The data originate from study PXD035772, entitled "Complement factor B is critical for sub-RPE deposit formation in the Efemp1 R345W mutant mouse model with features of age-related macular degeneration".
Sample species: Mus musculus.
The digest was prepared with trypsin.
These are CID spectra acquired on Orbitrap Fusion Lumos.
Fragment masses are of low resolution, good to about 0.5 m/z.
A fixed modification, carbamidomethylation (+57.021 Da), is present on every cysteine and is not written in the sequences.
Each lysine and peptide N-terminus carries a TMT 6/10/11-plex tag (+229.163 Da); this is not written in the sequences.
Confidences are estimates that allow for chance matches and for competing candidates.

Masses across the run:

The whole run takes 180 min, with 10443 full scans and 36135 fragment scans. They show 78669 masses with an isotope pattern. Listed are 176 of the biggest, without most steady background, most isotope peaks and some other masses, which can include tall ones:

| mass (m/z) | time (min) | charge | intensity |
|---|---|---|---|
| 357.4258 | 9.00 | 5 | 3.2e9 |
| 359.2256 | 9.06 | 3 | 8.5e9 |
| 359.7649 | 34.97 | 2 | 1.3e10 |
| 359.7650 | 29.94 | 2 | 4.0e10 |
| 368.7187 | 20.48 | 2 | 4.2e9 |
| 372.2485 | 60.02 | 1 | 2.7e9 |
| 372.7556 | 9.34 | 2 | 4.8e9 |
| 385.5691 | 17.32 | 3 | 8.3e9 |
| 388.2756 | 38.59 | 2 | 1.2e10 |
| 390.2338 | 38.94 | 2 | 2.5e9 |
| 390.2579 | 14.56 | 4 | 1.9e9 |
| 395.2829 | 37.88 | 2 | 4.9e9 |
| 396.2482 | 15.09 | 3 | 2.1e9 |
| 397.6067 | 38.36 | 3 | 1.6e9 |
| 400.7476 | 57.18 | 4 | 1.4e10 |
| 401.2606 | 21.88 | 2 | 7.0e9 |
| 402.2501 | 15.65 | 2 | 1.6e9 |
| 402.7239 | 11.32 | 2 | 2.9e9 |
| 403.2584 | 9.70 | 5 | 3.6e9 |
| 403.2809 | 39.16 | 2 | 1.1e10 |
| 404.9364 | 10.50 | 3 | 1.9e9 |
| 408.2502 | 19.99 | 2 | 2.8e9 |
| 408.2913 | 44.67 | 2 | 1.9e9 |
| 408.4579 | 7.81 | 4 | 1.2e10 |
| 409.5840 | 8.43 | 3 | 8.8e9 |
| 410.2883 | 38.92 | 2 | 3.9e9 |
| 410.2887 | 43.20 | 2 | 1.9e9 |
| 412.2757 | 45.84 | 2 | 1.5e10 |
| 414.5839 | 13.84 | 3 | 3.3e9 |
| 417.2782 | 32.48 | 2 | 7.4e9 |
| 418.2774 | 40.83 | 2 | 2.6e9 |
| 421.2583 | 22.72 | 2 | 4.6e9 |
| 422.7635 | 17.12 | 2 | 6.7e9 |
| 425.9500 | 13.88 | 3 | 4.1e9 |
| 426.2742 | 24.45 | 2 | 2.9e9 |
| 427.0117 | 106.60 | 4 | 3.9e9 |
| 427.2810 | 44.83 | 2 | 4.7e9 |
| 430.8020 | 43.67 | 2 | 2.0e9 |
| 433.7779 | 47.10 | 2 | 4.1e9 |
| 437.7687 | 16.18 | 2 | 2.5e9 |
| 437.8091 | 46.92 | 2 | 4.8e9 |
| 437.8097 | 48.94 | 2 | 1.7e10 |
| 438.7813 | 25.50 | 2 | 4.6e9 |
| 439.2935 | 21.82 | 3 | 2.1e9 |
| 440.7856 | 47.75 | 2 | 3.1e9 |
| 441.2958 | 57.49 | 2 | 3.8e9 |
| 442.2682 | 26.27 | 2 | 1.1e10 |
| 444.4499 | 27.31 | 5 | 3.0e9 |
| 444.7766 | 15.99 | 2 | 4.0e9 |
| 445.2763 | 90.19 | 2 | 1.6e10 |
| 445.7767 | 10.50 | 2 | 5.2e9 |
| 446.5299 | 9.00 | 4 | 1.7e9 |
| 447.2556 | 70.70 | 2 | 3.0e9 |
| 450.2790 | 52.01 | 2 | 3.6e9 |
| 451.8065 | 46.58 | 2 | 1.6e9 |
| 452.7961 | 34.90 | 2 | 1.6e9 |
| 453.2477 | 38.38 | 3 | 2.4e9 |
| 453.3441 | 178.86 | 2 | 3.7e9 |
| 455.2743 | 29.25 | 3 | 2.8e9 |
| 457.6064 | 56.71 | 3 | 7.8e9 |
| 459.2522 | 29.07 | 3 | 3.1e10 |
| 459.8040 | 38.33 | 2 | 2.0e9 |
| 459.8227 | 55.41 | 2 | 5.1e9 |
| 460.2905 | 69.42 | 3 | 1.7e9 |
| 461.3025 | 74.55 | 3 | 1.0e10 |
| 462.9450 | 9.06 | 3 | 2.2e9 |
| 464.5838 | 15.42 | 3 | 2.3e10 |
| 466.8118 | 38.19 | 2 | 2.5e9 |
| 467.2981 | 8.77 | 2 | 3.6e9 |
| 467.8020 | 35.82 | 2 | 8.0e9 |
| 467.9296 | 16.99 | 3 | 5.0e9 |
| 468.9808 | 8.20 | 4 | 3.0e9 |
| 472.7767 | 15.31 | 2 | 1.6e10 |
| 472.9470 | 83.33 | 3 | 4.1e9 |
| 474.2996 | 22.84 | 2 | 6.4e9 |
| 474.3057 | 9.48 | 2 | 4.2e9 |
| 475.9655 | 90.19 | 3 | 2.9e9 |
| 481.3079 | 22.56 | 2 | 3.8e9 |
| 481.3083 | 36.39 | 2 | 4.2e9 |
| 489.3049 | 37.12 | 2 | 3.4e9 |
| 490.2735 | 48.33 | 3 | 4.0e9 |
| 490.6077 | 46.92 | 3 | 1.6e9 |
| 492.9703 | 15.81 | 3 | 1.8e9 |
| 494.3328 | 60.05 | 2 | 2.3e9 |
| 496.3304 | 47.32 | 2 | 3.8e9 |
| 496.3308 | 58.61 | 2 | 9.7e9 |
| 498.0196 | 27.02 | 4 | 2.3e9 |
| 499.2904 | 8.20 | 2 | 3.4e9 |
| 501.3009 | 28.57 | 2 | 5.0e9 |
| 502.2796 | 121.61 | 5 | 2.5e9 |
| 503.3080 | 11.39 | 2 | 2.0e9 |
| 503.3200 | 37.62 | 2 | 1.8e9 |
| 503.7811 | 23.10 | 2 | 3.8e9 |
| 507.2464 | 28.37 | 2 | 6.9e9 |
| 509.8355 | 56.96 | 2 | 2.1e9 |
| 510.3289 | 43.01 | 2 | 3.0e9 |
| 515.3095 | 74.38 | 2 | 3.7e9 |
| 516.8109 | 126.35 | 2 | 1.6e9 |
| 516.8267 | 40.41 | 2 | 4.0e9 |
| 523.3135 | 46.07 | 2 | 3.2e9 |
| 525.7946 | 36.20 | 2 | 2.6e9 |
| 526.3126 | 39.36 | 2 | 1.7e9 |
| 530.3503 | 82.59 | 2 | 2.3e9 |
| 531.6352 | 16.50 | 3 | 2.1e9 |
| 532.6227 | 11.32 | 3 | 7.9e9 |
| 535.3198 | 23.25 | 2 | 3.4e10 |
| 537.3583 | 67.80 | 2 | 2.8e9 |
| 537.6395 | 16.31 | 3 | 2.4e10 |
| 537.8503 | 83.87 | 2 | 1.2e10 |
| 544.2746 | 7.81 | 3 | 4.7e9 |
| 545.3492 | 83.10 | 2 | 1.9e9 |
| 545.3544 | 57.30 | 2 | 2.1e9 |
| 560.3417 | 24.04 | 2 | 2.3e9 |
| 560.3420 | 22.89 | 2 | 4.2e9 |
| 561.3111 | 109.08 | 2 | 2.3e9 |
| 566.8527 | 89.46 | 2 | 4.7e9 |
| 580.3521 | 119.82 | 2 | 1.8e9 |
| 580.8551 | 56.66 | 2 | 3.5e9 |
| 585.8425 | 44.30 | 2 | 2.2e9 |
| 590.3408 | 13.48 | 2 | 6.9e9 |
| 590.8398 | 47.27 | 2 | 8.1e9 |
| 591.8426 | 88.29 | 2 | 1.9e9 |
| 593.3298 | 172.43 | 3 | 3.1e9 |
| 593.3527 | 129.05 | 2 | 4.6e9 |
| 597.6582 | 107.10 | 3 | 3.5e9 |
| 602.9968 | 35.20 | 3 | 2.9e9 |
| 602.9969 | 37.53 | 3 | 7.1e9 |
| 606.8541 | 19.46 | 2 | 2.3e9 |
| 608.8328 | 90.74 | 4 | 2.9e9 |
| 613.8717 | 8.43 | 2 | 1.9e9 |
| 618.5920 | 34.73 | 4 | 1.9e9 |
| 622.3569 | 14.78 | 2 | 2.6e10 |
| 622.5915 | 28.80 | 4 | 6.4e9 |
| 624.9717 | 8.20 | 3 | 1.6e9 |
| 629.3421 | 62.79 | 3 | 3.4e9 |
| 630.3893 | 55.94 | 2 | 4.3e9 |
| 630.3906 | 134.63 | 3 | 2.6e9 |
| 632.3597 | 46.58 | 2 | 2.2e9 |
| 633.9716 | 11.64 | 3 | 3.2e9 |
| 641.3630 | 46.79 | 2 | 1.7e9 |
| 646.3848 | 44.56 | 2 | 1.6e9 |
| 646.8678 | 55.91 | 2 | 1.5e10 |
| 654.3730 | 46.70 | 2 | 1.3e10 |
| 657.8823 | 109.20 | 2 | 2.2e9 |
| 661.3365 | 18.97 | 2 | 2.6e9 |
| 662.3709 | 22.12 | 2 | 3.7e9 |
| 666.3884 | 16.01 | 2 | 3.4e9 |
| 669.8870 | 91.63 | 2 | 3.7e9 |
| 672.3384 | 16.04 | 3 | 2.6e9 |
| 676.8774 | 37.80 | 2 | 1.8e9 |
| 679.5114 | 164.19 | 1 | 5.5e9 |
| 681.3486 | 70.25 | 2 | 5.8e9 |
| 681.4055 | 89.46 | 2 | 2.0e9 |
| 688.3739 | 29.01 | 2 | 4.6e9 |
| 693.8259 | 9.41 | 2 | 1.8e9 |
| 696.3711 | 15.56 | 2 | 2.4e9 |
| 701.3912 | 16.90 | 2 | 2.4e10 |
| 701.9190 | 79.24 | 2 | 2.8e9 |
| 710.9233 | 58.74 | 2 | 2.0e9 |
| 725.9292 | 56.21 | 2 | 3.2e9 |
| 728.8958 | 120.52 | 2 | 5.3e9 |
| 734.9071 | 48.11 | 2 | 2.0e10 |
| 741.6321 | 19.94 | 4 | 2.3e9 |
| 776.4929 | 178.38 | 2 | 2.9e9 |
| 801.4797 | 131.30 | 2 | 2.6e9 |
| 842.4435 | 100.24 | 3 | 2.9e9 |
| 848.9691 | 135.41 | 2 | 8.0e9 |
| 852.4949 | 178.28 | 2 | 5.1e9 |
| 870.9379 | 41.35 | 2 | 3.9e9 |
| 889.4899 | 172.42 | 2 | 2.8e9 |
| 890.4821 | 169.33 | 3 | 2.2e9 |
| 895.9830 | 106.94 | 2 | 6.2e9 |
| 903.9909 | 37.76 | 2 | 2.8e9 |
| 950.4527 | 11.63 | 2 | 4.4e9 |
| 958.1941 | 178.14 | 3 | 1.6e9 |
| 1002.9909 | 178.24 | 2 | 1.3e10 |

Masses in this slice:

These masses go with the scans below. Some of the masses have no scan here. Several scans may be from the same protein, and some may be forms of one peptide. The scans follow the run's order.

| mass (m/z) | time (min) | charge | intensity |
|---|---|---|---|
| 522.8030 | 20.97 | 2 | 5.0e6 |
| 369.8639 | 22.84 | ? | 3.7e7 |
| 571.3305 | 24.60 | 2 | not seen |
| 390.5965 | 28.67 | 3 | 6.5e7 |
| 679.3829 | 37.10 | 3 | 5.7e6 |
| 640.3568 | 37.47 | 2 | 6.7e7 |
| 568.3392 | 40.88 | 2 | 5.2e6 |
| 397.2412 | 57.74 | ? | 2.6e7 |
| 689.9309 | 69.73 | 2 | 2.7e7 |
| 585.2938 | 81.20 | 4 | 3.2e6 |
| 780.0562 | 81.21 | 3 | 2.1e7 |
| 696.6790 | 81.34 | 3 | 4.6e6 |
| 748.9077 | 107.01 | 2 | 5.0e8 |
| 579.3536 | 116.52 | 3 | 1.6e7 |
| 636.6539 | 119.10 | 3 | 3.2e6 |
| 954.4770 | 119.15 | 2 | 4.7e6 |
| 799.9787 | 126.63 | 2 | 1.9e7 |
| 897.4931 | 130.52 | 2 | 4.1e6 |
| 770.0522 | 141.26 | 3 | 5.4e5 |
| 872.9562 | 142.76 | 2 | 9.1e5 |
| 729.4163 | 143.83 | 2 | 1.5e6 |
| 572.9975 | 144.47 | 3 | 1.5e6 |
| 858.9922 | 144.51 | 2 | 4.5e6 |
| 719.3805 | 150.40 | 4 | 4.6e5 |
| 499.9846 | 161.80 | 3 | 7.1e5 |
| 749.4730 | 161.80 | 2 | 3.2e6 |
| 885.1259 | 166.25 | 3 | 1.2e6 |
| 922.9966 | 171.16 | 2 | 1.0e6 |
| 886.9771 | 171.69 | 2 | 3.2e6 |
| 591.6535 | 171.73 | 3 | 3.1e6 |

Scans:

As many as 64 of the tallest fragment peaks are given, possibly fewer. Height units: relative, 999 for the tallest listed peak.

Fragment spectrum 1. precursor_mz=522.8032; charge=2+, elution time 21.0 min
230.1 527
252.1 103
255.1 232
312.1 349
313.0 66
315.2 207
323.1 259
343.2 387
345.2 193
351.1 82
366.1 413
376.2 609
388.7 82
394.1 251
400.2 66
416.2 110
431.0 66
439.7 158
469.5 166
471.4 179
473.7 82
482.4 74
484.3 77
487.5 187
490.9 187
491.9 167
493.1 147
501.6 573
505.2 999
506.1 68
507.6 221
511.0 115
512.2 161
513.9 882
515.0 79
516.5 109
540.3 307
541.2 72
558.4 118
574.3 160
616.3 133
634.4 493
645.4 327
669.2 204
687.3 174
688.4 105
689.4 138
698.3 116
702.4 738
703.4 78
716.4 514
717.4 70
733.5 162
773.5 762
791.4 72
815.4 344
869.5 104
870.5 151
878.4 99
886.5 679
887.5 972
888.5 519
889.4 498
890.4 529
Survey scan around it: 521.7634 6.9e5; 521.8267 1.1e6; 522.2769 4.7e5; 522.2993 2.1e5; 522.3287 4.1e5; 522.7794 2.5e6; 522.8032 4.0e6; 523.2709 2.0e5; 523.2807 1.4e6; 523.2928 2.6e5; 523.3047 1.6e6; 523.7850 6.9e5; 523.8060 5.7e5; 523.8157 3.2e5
Annotation: {"513.9": "prec-H2O^2", "773.5": "b6", "702.4": "y7", "716.4": "b5", "343.2": "b1", "645.4": "b4", "540.3": "b3-H2O", "315.2": "a1", "471.4": "b2", "574.3": "y6", "870.5": "b7", "558.4": "b3", "698.3": "b5-H2O", "703.4": "y7 isotope", "717.4": "b5 isotope", "400.2": "y4"}
ID: IQSSAGPR
Probability: 99%
From: Catenin alpha-3 (Ctnna3, Q65CL1)

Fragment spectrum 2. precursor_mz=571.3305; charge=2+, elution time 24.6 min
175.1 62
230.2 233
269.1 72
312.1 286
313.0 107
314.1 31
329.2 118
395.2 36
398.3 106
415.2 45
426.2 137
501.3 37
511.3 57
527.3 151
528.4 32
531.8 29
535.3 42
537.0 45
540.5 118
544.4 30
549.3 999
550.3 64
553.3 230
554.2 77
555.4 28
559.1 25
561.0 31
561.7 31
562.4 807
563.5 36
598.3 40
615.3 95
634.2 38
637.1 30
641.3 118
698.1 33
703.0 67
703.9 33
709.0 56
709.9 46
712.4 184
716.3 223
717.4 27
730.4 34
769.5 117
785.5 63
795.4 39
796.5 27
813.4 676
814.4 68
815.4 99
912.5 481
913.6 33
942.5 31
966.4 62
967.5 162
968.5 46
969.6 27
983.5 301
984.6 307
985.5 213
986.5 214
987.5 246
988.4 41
Annotation: {"562.4": "prec-H2O^2", "813.4": "b6", "312.1": "y3-NH3", "716.3": "y7", "712.4": "b5", "967.5": "b8", "527.3": "b3", "426.2": "b2", "329.2": "y3", "641.3": "b4", "398.3": "a2", "815.4": "y8", "615.3": "y6", "814.4": "b6 isotope", "785.5": "a6", "175.1": "y1", "968.5": "b8 isotope", "598.3": "y6-NH3", "795.4": "b6-H2O", "501.3": "y5", "528.4": "b3 isotope", "717.4": "y7 isotope"}
ID: PVTNATPGR
Probability: 99%
From: Cell division cycle 5-like protein (Cdc5l, Q6A068)

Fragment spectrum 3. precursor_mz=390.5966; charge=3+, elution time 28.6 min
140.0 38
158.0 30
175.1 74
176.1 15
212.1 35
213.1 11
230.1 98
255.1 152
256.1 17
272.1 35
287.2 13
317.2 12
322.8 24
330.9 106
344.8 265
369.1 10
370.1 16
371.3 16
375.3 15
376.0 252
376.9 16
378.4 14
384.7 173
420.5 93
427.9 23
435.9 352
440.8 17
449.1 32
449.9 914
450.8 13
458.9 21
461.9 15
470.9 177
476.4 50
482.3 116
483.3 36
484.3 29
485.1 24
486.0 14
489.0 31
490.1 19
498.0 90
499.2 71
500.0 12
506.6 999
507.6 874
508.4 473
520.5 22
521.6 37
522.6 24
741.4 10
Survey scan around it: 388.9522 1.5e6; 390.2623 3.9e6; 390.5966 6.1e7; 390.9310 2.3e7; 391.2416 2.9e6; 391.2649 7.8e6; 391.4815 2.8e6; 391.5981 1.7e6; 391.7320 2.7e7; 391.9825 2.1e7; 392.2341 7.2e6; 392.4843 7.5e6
Annotation: no ion series assigned
ID: no peptide assigned

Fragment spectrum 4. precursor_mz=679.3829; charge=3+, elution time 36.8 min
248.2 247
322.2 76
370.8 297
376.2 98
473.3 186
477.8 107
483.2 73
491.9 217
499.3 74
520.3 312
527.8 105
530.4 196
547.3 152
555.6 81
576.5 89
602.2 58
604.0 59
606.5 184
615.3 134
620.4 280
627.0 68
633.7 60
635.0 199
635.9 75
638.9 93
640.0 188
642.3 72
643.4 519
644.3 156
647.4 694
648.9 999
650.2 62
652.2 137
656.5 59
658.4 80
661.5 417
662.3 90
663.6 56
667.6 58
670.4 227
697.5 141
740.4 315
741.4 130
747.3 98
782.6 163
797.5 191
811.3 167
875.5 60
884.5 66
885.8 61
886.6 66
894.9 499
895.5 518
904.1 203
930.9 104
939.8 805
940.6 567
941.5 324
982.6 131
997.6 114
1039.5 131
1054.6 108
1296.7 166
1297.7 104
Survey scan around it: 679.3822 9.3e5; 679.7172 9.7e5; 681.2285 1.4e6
Annotation: {"648.9": "b13^2", "740.4": "y5", "520.3": "y9^2", "370.8": "y5^2", "620.4": "b12^2", "530.4": "y3", "797.5": "y6", "640.0": "b13-H2O^2", "473.3": "y2", "811.3": "y16^2", "1296.7": "b13", "782.6": "b16^2", "741.4": "y5 isotope", "1297.7": "b13 isotope", "376.2": "y1", "747.3": "y14^2", "884.5": "b8-NH3", "875.5": "y17^2"}
ID: GQAGFPGGPGSPGLPGPK
Probability: 90%
Other possibilities: GQAGFPGGPGSPGPLGPK, probability 10%
From: Collagen alpha-1(IV) chain (Col4a1, P02463)

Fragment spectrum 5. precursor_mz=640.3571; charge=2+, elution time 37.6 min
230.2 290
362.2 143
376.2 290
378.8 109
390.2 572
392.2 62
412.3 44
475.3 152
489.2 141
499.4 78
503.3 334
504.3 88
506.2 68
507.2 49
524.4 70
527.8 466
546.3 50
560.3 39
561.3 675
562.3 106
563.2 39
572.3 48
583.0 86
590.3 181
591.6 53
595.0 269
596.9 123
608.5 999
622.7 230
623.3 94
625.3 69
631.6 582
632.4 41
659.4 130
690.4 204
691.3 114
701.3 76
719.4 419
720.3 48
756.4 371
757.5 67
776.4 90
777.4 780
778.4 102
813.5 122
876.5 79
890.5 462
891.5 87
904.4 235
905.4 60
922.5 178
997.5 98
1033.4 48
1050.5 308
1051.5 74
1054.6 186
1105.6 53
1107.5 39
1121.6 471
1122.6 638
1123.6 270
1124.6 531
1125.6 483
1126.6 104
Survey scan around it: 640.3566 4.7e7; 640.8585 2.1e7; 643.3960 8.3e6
Annotation: {"777.4": "y5", "561.3": "y3", "631.6": "prec-H2O^2", "390.2": "b1", "890.5": "y6", "719.4": "b4", "503.3": "b2", "376.2": "y1", "904.4": "b6", "690.4": "y4", "590.3": "b3", "475.3": "a2", "362.2": "a1", "691.3": "y4 isotope", "778.4": "y5 isotope", "776.4": "b5", "504.3": "y2", "891.5": "y6 isotope", "876.5": "a6", "701.3": "b4-H2O", "905.4": "b6 isotope", "572.3": "b3-H2O", "720.3": "b4 isotope"}
ID: CISEGQK
Probability: 99%
From: Cell growth-regulating nucleolar protein (Lyar, Q08288)

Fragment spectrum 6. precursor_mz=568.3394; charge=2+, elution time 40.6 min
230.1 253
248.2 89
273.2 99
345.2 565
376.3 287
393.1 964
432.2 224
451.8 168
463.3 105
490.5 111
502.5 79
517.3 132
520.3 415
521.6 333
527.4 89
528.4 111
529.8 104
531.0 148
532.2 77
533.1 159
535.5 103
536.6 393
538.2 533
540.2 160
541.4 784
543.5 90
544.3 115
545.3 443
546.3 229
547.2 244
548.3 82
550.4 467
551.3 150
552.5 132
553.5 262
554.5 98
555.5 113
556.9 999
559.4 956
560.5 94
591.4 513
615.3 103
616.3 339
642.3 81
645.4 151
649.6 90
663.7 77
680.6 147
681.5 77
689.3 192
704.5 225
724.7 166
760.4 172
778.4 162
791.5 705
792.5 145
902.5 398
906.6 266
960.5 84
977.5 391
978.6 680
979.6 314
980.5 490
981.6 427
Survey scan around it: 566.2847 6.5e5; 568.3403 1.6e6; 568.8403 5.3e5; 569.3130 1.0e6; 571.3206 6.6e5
Annotation: {"559.4": "prec-H2O^2", "791.5": "y6", "345.2": "b1", "591.4": "y4", "545.3": "b3", "520.3": "y3", "616.3": "b4", "376.3": "y1", "704.5": "y5", "432.2": "b2", "760.4": "b6", "645.4": "a5", "792.5": "y6 isotope", "517.3": "a3", "463.3": "y2", "527.4": "b3-H2O", "502.5": "y3-H2O"}
ID: DSLAGSK
Probability: 99%
From: Biorientation of chromosomes in cell division protein 1-like 1 (Bod1l, E9Q6J5)

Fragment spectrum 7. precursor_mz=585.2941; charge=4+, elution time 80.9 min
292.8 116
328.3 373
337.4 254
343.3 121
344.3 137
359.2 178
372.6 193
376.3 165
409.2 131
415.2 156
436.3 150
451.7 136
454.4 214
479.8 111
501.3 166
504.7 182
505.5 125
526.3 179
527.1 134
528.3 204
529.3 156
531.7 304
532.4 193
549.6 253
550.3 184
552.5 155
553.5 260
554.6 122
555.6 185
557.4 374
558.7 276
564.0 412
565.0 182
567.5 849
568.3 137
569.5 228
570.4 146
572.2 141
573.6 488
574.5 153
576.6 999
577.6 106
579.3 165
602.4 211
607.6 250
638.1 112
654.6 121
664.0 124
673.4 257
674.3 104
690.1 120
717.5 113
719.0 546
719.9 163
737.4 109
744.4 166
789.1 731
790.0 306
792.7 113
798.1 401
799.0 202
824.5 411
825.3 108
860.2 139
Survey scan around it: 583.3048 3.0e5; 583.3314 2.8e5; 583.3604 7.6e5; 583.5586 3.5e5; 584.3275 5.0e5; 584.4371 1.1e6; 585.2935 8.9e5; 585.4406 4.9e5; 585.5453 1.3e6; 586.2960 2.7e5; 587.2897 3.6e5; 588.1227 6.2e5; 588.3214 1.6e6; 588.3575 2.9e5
Annotation: {"719.0": "y12^2", "798.1": "y14^2", "673.4": "b5", "602.4": "b4", "501.3": "b3", "744.4": "b6", "409.2": "y3", "737.4": "y6", "674.3": "b5 isotope"}
ID: TAVTAAGTPCQGWAAQEPHR
Probability: 90%
From: Plasminogen (Plg, P20918)

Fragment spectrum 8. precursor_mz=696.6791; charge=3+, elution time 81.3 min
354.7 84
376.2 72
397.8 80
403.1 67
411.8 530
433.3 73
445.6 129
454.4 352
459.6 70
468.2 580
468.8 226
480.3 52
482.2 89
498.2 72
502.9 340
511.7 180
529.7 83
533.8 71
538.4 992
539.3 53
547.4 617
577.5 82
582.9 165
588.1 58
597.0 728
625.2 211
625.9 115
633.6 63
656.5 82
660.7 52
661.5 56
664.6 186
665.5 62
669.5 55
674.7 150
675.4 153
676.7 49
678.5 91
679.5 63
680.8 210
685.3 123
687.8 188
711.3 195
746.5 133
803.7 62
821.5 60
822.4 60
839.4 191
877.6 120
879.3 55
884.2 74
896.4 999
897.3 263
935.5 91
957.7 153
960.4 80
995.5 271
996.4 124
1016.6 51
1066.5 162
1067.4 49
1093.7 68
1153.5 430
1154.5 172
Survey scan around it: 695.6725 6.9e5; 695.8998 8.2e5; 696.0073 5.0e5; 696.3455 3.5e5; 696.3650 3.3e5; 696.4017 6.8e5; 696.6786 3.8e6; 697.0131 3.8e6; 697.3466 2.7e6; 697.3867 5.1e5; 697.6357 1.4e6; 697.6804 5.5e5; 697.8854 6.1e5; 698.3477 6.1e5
Annotation: {"896.4": "y7", "538.4": "b8-H2O^2", "597.0": "b9^2", "547.4": "b8^2", "468.2": "b6^2", "411.8": "b5^2", "1153.5": "y10", "995.5": "y8", "897.3": "y7 isotope", "711.3": "y5", "839.4": "y6", "511.7": "b7^2", "1154.5": "y10 isotope", "582.9": "y15^3", "1066.5": "y9", "957.7": "b15^2", "746.5": "b12^2", "996.4": "y8 isotope", "877.6": "b14^2", "935.5": "b6", "482.2": "y3", "354.7": "b4^2", "577.5": "y10^2", "498.2": "y8^2", "533.8": "y9^2", "1093.7": "b8", "879.3": "y7-NH3", "480.3": "b2", "1067.4": "y9 isotope"}
ID: LHNNNISAVGQNDFCR
Probability: 99%
From: Decorin (Dcn, P28654)

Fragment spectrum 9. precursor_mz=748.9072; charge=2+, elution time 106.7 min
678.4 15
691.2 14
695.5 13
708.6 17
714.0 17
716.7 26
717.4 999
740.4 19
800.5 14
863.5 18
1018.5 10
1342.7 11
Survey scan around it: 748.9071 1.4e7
Annotation: no ion series assigned
ID: SVFQVSQM(+15.99)VAR
Probability: 60%
From: Carbonyl reductase [NADPH] 2 (Cbr2, P08074), if the peptide is right

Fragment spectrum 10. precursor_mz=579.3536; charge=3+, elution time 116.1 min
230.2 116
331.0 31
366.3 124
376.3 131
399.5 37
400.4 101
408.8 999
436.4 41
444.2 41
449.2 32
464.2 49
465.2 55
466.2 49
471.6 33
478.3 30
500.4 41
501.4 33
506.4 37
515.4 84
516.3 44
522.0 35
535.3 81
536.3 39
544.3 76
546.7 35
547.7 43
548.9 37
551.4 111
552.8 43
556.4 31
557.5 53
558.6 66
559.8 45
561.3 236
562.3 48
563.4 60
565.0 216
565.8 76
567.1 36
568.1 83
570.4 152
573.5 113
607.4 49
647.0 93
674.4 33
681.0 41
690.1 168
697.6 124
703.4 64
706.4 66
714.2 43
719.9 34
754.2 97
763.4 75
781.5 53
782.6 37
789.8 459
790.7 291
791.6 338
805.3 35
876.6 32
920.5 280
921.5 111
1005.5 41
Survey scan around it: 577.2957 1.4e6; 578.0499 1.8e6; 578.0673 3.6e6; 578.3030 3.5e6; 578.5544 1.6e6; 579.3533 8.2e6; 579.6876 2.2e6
Annotation: {"408.8": "y5^2", "920.5": "b6", "376.3": "y1", "573.5": "prec-H2O^3", "921.5": "b6 isotope", "647.0": "y9^2", "515.4": "y2-NH3", "706.4": "b4", "703.4": "y10^2", "607.4": "b3", "681.0": "b10^2", "444.2": "b2"}
ID: TIYVVDNGLRK
Probability: 99%
From: Protein unc-45 homolog B (Unc45b, Q8CGY6)

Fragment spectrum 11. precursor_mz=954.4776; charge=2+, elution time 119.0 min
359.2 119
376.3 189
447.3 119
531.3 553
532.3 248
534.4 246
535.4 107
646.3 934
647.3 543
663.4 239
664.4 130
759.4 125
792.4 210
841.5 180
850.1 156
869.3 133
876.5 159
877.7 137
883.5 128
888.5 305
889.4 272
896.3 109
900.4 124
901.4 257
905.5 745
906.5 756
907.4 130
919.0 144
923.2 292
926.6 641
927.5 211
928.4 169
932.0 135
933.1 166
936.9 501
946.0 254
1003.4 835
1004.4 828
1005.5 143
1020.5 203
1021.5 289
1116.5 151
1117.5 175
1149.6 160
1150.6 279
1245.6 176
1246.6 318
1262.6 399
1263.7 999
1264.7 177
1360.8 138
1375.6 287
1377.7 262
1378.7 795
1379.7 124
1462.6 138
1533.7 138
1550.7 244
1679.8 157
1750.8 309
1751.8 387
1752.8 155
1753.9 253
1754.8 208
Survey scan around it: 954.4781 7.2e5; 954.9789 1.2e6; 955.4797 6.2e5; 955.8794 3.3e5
Annotation: {"646.3": "b4", "1003.4": "b7", "905.5": "y6", "531.3": "b3", "1262.6": "y9", "888.5": "b6", "1377.7": "y10", "532.3": "b3 isotope", "534.4": "y3", "663.4": "y4", "792.4": "y5", "1020.5": "y7", "376.3": "y1", "1245.6": "b9", "1149.6": "y8", "1116.5": "b8", "1360.8": "y10-NH3", "664.4": "y4 isotope", "759.4": "b5", "359.2": "b1", "447.3": "y2", "535.4": "y3 isotope"}
ID: EGDDIEDIEESAK
Probability: 99%
From: WASH complex subunit 2 (Washc2, Q6PGL7)

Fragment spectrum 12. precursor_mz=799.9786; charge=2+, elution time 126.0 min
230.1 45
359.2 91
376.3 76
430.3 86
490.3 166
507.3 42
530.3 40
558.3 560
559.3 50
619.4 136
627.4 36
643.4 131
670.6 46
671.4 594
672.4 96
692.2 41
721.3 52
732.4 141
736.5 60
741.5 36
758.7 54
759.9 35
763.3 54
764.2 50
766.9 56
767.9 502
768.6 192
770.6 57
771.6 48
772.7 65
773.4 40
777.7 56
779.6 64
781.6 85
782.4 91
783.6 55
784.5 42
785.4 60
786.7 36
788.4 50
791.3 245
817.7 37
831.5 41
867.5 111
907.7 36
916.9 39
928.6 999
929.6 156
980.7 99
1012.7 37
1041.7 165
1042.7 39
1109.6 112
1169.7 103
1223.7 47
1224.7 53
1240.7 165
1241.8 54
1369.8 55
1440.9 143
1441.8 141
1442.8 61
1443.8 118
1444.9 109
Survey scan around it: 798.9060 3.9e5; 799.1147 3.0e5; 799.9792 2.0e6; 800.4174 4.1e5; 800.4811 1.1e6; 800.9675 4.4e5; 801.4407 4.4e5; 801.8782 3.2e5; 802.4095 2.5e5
Annotation: {"928.6": "y6", "671.4": "b4", "558.3": "b3", "791.3": "prec-H2O^2", "768.6": "b5", "490.3": "y2", "1240.7": "y9", "1041.7": "y7", "929.6": "y6 isotope", "732.4": "y4", "619.4": "y3", "643.4": "a4", "1109.6": "b8", "867.5": "b6", "1169.7": "y8", "980.7": "b7", "672.4": "b4 isotope", "359.2": "b1", "430.3": "b2", "376.3": "y1", "1241.8": "y9 isotope", "559.3": "b3 isotope", "831.5": "y5", "530.3": "a3", "1042.7": "y7 isotope"}
ID: EAQLPVIENK
Probability: 99%
From: Plasminogen (Plg, P20918)

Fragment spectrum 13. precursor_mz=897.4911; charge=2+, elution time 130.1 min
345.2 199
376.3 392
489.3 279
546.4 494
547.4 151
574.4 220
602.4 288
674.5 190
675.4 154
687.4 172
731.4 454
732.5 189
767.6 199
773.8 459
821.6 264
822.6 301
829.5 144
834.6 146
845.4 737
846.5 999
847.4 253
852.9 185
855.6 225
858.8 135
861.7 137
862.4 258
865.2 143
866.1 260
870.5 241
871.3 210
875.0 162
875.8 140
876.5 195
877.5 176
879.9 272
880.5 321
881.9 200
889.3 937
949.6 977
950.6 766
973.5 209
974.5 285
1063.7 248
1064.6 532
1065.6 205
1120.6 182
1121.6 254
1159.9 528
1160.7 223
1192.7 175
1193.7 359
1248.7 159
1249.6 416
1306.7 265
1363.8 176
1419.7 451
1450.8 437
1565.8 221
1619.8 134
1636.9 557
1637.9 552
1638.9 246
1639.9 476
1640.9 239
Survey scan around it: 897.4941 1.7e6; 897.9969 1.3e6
Annotation: {"949.6": "y7", "845.4": "b6", "1064.6": "y8", "546.4": "y3", "1450.8": "y12", "376.3": "y1", "1193.7": "y9", "489.3": "y2", "1306.7": "y10", "821.6": "y5", "973.5": "b8", "1065.6": "y8 isotope", "674.5": "y4", "1120.6": "b9", "1363.8": "y11", "1248.7": "b10", "547.4": "y3 isotope"}
ID: NSGIEN(+0.98)GAFQGLK
Probability: 60%
Other possibilities: N(+0.98)SGIENGAFQGLK, probability 30%
From: Decorin (Dcn, P28654)

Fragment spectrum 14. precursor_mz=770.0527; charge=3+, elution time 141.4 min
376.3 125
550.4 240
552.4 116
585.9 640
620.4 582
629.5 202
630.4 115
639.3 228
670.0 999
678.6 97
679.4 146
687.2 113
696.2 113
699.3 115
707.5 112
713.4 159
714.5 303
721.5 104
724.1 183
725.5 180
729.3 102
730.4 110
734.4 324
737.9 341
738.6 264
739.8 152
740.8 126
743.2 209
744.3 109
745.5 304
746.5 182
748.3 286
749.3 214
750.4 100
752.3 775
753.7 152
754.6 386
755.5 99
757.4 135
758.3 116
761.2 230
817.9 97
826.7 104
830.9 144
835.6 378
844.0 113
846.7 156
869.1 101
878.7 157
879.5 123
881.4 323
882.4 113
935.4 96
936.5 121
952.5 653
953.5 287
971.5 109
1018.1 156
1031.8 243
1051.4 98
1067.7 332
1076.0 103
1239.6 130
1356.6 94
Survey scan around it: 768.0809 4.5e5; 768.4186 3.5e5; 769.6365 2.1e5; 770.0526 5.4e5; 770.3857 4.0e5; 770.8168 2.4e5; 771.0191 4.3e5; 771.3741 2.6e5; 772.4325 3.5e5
Annotation: {"952.5": "y8", "585.9": "b9^2", "620.4": "b10-H2O^2", "835.6": "b14^2", "1067.7": "b18^2", "881.4": "y7", "745.5": "b5", "714.5": "b12^2", "639.3": "y5", "629.5": "b10^2", "746.5": "b5 isotope", "1018.1": "b17^2", "1239.6": "b10-H2O", "936.5": "b16^2", "552.4": "y4", "882.4": "y7 isotope", "971.5": "b7", "826.7": "b14-H2O^2", "1051.4": "y9", "935.4": "y8-NH3", "1356.6": "b11"}
ID: LVGMDPEQASVANQSDYVR
Probability: 90%
From: Palmitoyltransferase ZDHHC20 (Zdhhc20, Q5Y5T1)

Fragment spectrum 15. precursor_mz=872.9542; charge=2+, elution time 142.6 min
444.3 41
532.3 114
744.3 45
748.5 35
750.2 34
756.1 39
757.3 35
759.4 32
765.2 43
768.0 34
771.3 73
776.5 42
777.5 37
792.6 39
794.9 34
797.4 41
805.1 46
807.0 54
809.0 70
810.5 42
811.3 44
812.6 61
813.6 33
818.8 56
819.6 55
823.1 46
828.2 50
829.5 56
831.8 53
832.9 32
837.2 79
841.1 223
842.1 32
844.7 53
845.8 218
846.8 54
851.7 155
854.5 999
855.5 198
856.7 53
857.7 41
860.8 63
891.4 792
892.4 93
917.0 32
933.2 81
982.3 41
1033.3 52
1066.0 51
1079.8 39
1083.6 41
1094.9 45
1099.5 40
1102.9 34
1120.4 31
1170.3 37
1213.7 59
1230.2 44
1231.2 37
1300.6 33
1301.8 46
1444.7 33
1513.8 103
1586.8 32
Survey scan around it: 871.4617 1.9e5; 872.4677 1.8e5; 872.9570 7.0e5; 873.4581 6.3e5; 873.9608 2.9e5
Annotation: {"854.5": "y8", "891.4": "b7", "855.5": "y8 isotope", "532.3": "b4", "1513.8": "b13", "892.4": "b7 isotope", "1213.7": "y11", "1301.8": "b11", "776.5": "b6", "444.3": "y4", "1099.5": "y10-NH3", "1444.7": "y14", "1300.6": "y12"}
ID: ASGSPFDPVTLPDGR
Probability: 99%
From: NADP-dependent malic enzyme (Me1, P06801)

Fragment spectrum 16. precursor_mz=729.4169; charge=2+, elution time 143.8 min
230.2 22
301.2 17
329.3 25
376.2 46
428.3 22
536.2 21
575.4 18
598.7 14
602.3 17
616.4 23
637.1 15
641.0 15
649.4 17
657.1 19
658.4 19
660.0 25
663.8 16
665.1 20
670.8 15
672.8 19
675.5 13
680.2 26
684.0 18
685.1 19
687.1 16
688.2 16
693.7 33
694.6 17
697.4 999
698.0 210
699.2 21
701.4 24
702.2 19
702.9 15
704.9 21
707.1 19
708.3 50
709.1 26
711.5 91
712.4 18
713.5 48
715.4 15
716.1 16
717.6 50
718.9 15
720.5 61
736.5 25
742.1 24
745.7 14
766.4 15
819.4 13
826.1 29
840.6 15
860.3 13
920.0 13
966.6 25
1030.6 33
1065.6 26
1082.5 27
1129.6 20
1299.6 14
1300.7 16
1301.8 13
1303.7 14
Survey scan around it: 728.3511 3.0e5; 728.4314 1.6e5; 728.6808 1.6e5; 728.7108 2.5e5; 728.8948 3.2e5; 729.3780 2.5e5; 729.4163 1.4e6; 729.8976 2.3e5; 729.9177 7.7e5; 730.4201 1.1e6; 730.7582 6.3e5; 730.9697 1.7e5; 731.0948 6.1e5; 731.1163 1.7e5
Annotation: {"720.5": "prec-H2O^2", "376.2": "y1", "1030.6": "y6", "1082.5": "b7", "736.5": "y4", "329.3": "b1", "428.3": "b2", "536.2": "y2", "1129.6": "y7"}
ID: VVFM(+15.99)SLCK
Probability: 90%
From: MAM domain-containing protein 2 (Mamdc2, Q8CG85)

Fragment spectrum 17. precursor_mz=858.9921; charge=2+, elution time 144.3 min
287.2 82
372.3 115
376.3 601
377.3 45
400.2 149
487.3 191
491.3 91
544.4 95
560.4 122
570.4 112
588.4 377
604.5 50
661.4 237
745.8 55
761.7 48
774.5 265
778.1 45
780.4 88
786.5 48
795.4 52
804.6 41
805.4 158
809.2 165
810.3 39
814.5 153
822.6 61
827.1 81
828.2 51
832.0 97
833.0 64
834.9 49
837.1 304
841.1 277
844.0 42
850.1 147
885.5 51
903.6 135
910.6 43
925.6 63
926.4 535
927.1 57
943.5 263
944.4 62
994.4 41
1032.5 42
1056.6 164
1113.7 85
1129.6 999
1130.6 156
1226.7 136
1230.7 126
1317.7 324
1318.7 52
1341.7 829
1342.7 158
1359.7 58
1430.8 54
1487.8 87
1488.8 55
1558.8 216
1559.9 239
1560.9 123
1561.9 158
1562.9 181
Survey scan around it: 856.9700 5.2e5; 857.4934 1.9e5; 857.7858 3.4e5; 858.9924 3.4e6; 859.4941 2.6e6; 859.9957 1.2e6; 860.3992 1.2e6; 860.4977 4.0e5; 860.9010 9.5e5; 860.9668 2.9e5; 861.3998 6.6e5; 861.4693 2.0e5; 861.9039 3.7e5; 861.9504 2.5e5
Annotation: {"1129.6": "y8", "1341.7": "b11", "376.3": "y1", "588.4": "b4", "1317.7": "y10", "774.5": "y5", "943.5": "b7", "661.4": "y4", "487.3": "b3", "1056.6": "b8", "1342.7": "b11 isotope", "1130.6": "y8 isotope", "814.5": "b6", "400.2": "b2", "850.1": "prec-H2O^2", "1226.7": "b10", "903.6": "y6", "1230.7": "y9", "560.4": "a4", "372.3": "a2", "570.4": "b4-H2O", "491.3": "y2", "1113.7": "b9", "287.2": "b1", "925.6": "b7-H2O", "944.4": "b7 isotope", "1430.8": "y11", "1318.7": "y10 isotope", "885.5": "y6-H2O", "604.5": "y3", "786.5": "a6", "377.3": "y1 isotope", "1032.5": "y7"}
ID: GISTPEELGLDK
Probability: 99%
From: Cytochrome c oxidase subunit 5A, mitochondrial (Cox5a, P12787)

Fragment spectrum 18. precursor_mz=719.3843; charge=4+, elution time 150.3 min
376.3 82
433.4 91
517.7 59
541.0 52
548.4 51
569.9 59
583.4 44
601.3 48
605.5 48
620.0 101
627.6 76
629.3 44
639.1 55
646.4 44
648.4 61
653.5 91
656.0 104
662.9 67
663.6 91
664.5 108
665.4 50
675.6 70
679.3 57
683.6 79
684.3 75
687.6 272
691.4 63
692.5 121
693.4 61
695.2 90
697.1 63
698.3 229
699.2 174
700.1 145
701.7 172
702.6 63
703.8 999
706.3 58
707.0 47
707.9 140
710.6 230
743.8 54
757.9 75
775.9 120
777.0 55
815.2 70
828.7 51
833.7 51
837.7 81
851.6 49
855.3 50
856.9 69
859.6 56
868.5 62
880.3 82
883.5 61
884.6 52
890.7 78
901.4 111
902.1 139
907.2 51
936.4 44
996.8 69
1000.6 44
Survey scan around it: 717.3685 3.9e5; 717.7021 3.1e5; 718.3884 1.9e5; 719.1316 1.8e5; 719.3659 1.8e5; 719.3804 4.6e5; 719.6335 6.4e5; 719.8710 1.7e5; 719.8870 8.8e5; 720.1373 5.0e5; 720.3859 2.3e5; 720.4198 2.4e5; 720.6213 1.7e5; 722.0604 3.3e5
Annotation: no ion series assigned
ID: unidentified

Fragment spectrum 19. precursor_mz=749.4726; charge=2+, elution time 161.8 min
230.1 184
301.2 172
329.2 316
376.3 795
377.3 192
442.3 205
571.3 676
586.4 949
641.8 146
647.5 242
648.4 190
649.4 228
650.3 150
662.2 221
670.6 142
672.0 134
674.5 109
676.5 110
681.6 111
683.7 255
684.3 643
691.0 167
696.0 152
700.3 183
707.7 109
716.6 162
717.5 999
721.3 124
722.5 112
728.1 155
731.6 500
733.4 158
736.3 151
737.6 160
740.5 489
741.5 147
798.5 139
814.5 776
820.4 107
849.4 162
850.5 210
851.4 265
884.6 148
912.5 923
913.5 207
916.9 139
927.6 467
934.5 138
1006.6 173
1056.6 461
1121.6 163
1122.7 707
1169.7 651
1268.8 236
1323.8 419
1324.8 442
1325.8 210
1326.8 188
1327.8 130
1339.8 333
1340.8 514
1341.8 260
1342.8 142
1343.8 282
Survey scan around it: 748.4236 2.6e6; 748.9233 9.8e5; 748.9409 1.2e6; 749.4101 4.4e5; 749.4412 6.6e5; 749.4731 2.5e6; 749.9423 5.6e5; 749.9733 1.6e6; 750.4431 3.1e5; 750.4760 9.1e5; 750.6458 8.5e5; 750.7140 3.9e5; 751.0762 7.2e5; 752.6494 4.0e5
Annotation: {"586.4": "y3", "912.5": "b7", "376.3": "y1", "814.5": "y6", "1122.7": "b9", "571.3": "b3", "1169.7": "y9", "684.3": "b4", "740.5": "prec-H2O^2", "927.6": "y7", "1056.6": "y8", "329.2": "b1", "913.5": "b7 isotope", "442.3": "b2", "377.3": "y1 isotope", "700.3": "y4", "301.2": "a1", "884.6": "a7", "798.5": "b6"}
ID: VIELGGNPLK
Probability: 99%
From: Decorin (Dcn, P28654)

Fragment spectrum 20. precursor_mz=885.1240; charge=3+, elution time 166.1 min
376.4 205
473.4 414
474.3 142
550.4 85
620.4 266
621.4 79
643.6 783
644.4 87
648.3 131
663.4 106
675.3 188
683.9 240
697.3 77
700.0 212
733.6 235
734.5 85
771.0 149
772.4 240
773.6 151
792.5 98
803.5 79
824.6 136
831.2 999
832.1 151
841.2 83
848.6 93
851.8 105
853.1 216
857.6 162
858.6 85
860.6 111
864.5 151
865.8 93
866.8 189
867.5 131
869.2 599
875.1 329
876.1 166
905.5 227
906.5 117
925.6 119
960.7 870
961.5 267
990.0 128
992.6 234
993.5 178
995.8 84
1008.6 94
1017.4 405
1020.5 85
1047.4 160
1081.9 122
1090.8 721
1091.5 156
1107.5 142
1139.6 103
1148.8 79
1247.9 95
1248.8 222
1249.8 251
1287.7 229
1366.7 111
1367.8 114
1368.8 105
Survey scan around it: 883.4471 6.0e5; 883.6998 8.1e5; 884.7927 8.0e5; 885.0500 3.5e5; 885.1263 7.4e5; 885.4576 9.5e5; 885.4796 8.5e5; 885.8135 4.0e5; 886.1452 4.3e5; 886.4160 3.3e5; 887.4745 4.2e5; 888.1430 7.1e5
Annotation: {"831.2": "b13^2", "960.7": "b16^2", "643.6": "b10^2", "1090.8": "y18^2 or b18^2", "473.4": "y2 or b2", "1017.4": "b17^2", "875.1": "b14^2", "620.4": "y3", "733.6": "y4", "992.6": "y7", "905.5": "y6", "376.4": "y1", "993.5": "y7 isotope", "1107.5": "y8", "906.5": "y6 isotope", "1367.8": "y10", "1368.8": "y10 isotope", "1139.6": "b19^2", "1008.6": "b17-H2O^2", "848.6": "y5", "734.5": "y4 isotope", "621.4": "y3 isotope"}
ID: SRPQTGN(+0.98)EADLFDSGDIFPK
Probability: 55%
Other possibilities: SRPQ(+0.98)TGNEADLFDSGDIFPK, probability 30%; SRPQTGNEADLFDSGDIFPK as its M+1 isotope, probability 10%
From: WASH complex subunit 2 (Washc2, Q6PGL7)

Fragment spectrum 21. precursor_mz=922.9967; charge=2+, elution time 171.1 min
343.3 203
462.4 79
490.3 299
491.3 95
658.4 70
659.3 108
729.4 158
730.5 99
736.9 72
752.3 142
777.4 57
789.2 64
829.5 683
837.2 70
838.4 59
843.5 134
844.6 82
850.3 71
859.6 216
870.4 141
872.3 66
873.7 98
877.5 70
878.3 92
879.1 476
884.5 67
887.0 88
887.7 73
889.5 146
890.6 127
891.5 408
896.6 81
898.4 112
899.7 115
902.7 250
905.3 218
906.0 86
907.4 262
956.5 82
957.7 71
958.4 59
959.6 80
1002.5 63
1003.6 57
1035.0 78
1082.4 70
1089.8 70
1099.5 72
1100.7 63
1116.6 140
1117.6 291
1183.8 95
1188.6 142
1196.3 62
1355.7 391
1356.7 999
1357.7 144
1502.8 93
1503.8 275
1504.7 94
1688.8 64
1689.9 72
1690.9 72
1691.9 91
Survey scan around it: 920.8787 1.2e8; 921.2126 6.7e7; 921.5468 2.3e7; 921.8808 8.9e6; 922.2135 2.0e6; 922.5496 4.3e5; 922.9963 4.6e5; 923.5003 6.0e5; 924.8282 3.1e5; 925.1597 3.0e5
Annotation: {"1355.7": "y12", "490.3": "b2", "343.3": "b1", "729.4": "y6 or b5", "889.5": "y7", "1116.6": "y9 or b8", "843.5": "b6", "491.3": "b2 isotope", "1502.8": "y13", "844.6": "b6 isotope", "956.5": "b7", "462.4": "a2", "658.4": "b4", "1002.5": "y8"}
ID: LFPAANICPQESLR
Probability: 99%
From: Interphotoreceptor matrix proteoglycan 1 (Impg1, Q8R1W8)

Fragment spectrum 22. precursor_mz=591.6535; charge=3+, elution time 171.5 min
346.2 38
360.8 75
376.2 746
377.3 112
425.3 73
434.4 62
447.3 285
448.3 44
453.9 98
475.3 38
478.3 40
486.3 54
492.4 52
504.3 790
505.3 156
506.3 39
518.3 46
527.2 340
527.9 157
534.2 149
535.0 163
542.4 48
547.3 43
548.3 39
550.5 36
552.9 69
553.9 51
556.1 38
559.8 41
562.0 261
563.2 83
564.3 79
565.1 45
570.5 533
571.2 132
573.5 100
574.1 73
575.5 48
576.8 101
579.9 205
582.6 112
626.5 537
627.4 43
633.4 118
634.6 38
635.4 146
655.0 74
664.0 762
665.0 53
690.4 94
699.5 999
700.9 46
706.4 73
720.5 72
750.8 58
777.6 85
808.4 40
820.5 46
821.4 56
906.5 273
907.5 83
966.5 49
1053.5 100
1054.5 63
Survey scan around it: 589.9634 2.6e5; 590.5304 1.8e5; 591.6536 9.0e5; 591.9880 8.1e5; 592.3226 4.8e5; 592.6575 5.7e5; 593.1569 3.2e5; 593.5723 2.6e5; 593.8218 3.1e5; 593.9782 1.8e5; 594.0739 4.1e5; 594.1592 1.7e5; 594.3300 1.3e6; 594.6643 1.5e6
Annotation: {"699.5": "b11^2", "504.3": "y3", "664.0": "b10^2", "376.2": "y1", "626.5": "b9-H2O^2", "570.5": "b8^2", "527.2": "b7^2", "447.3": "y2", "906.5": "b6", "562.0": "b8-H2O^2", "505.3": "y3 isotope", "534.2": "y8^2", "635.4": "b9^2", "633.4": "y4", "377.3": "y1 isotope", "1053.5": "b7", "453.9": "b6^2", "690.4": "b11-H2O^2", "777.6": "b5", "907.5": "b6 isotope", "706.4": "b4", "720.5": "y5", "1054.5": "b7 isotope", "434.4": "y6^2", "486.3": "y3-H2O", "448.3": "y2 isotope", "478.3": "a2", "634.6": "y4 isotope"}
ID: EFSIAEFSEGAK
Probability: 99%
From: m-AAA protease-interacting protein 1, mitochondrial (Maip1, Q8BHE8)

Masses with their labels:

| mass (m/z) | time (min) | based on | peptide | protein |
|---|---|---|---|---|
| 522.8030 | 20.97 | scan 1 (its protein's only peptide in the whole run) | IQSSAGPR | Ctnna3 (rests on one peptide) |
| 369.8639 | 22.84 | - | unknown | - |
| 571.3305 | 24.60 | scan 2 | PVTNATPGR | Cdc5l |
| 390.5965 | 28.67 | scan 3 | unknown | - |
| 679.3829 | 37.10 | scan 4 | GQAGFPGGPGSPGLPGPK | Col4a1 |
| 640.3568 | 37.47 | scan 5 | CISEGQK | Lyar |
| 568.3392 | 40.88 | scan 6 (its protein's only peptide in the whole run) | DSLAGSK | Bod1l (rests on one peptide) |
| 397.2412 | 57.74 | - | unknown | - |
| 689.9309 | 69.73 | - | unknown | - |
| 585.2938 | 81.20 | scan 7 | TAVTAAGTPCQGWAAQEPHR | Plg |
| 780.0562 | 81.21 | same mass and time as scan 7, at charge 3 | TAVTAAGTPCQGWAAQEPHR | Plg |
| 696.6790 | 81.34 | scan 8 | LHNNNISAVGQNDFCR | Dcn |
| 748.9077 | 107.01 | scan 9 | SVFQVSQM(+15.99)VAR (uncertain) | Cbr2, if the peptide is right |
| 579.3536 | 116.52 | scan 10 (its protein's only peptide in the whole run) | TIYVVDNGLRK | Unc45b (rests on one peptide) |
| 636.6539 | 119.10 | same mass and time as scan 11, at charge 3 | EGDDIEDIEESAK | Washc2 |
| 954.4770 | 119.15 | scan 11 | EGDDIEDIEESAK | Washc2 |
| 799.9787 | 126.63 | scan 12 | EAQLPVIENK | Plg |
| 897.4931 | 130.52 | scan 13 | NSGIEN(+0.98)GAFQGLK (site uncertain) | Dcn |
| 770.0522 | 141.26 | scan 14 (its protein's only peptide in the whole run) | LVGMDPEQASVANQSDYVR | Zdhhc20 (rests on one peptide) |
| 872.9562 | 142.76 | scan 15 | ASGSPFDPVTLPDGR | Me1 |
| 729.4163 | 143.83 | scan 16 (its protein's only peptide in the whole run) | VVFM(+15.99)SLCK | Mamdc2 (rests on one peptide) |
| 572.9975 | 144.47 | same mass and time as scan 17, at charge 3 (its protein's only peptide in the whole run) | GISTPEELGLDK | Cox5a (rests on one peptide) |
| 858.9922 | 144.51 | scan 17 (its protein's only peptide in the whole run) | GISTPEELGLDK | Cox5a (rests on one peptide) |
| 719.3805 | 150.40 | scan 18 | unknown | - |
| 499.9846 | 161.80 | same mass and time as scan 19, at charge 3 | VIELGGNPLK | Dcn |
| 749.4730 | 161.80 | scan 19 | VIELGGNPLK | Dcn |
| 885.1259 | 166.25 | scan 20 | SRPQTGN(+0.98)EADLFDSGDIFPK (modification uncertain) | Washc2 |
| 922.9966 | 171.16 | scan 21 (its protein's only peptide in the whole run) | LFPAANICPQESLR | Impg1 (rests on one peptide) |
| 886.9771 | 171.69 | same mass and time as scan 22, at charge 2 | EFSIAEFSEGAK | Maip1 |
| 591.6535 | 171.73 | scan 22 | EFSIAEFSEGAK | Maip1 |

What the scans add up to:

- Scans 7 and 12: 2 peptides of Plasminogen (Plg, P20918). These scans cover residues 493-512 and 720-729 of its 812 residues.
- Scans 8, 13 and 19: 3 peptides of Decorin (Dcn, P28654). These scans cover residues 173-195 and 294-309 of its 354 residues.
- Scans 11 and 20: 2 peptides of WASH complex subunit 2 (Washc2, Q6PGL7). These scans cover residues 266-278 and 1114-1133 of its 1334 residues.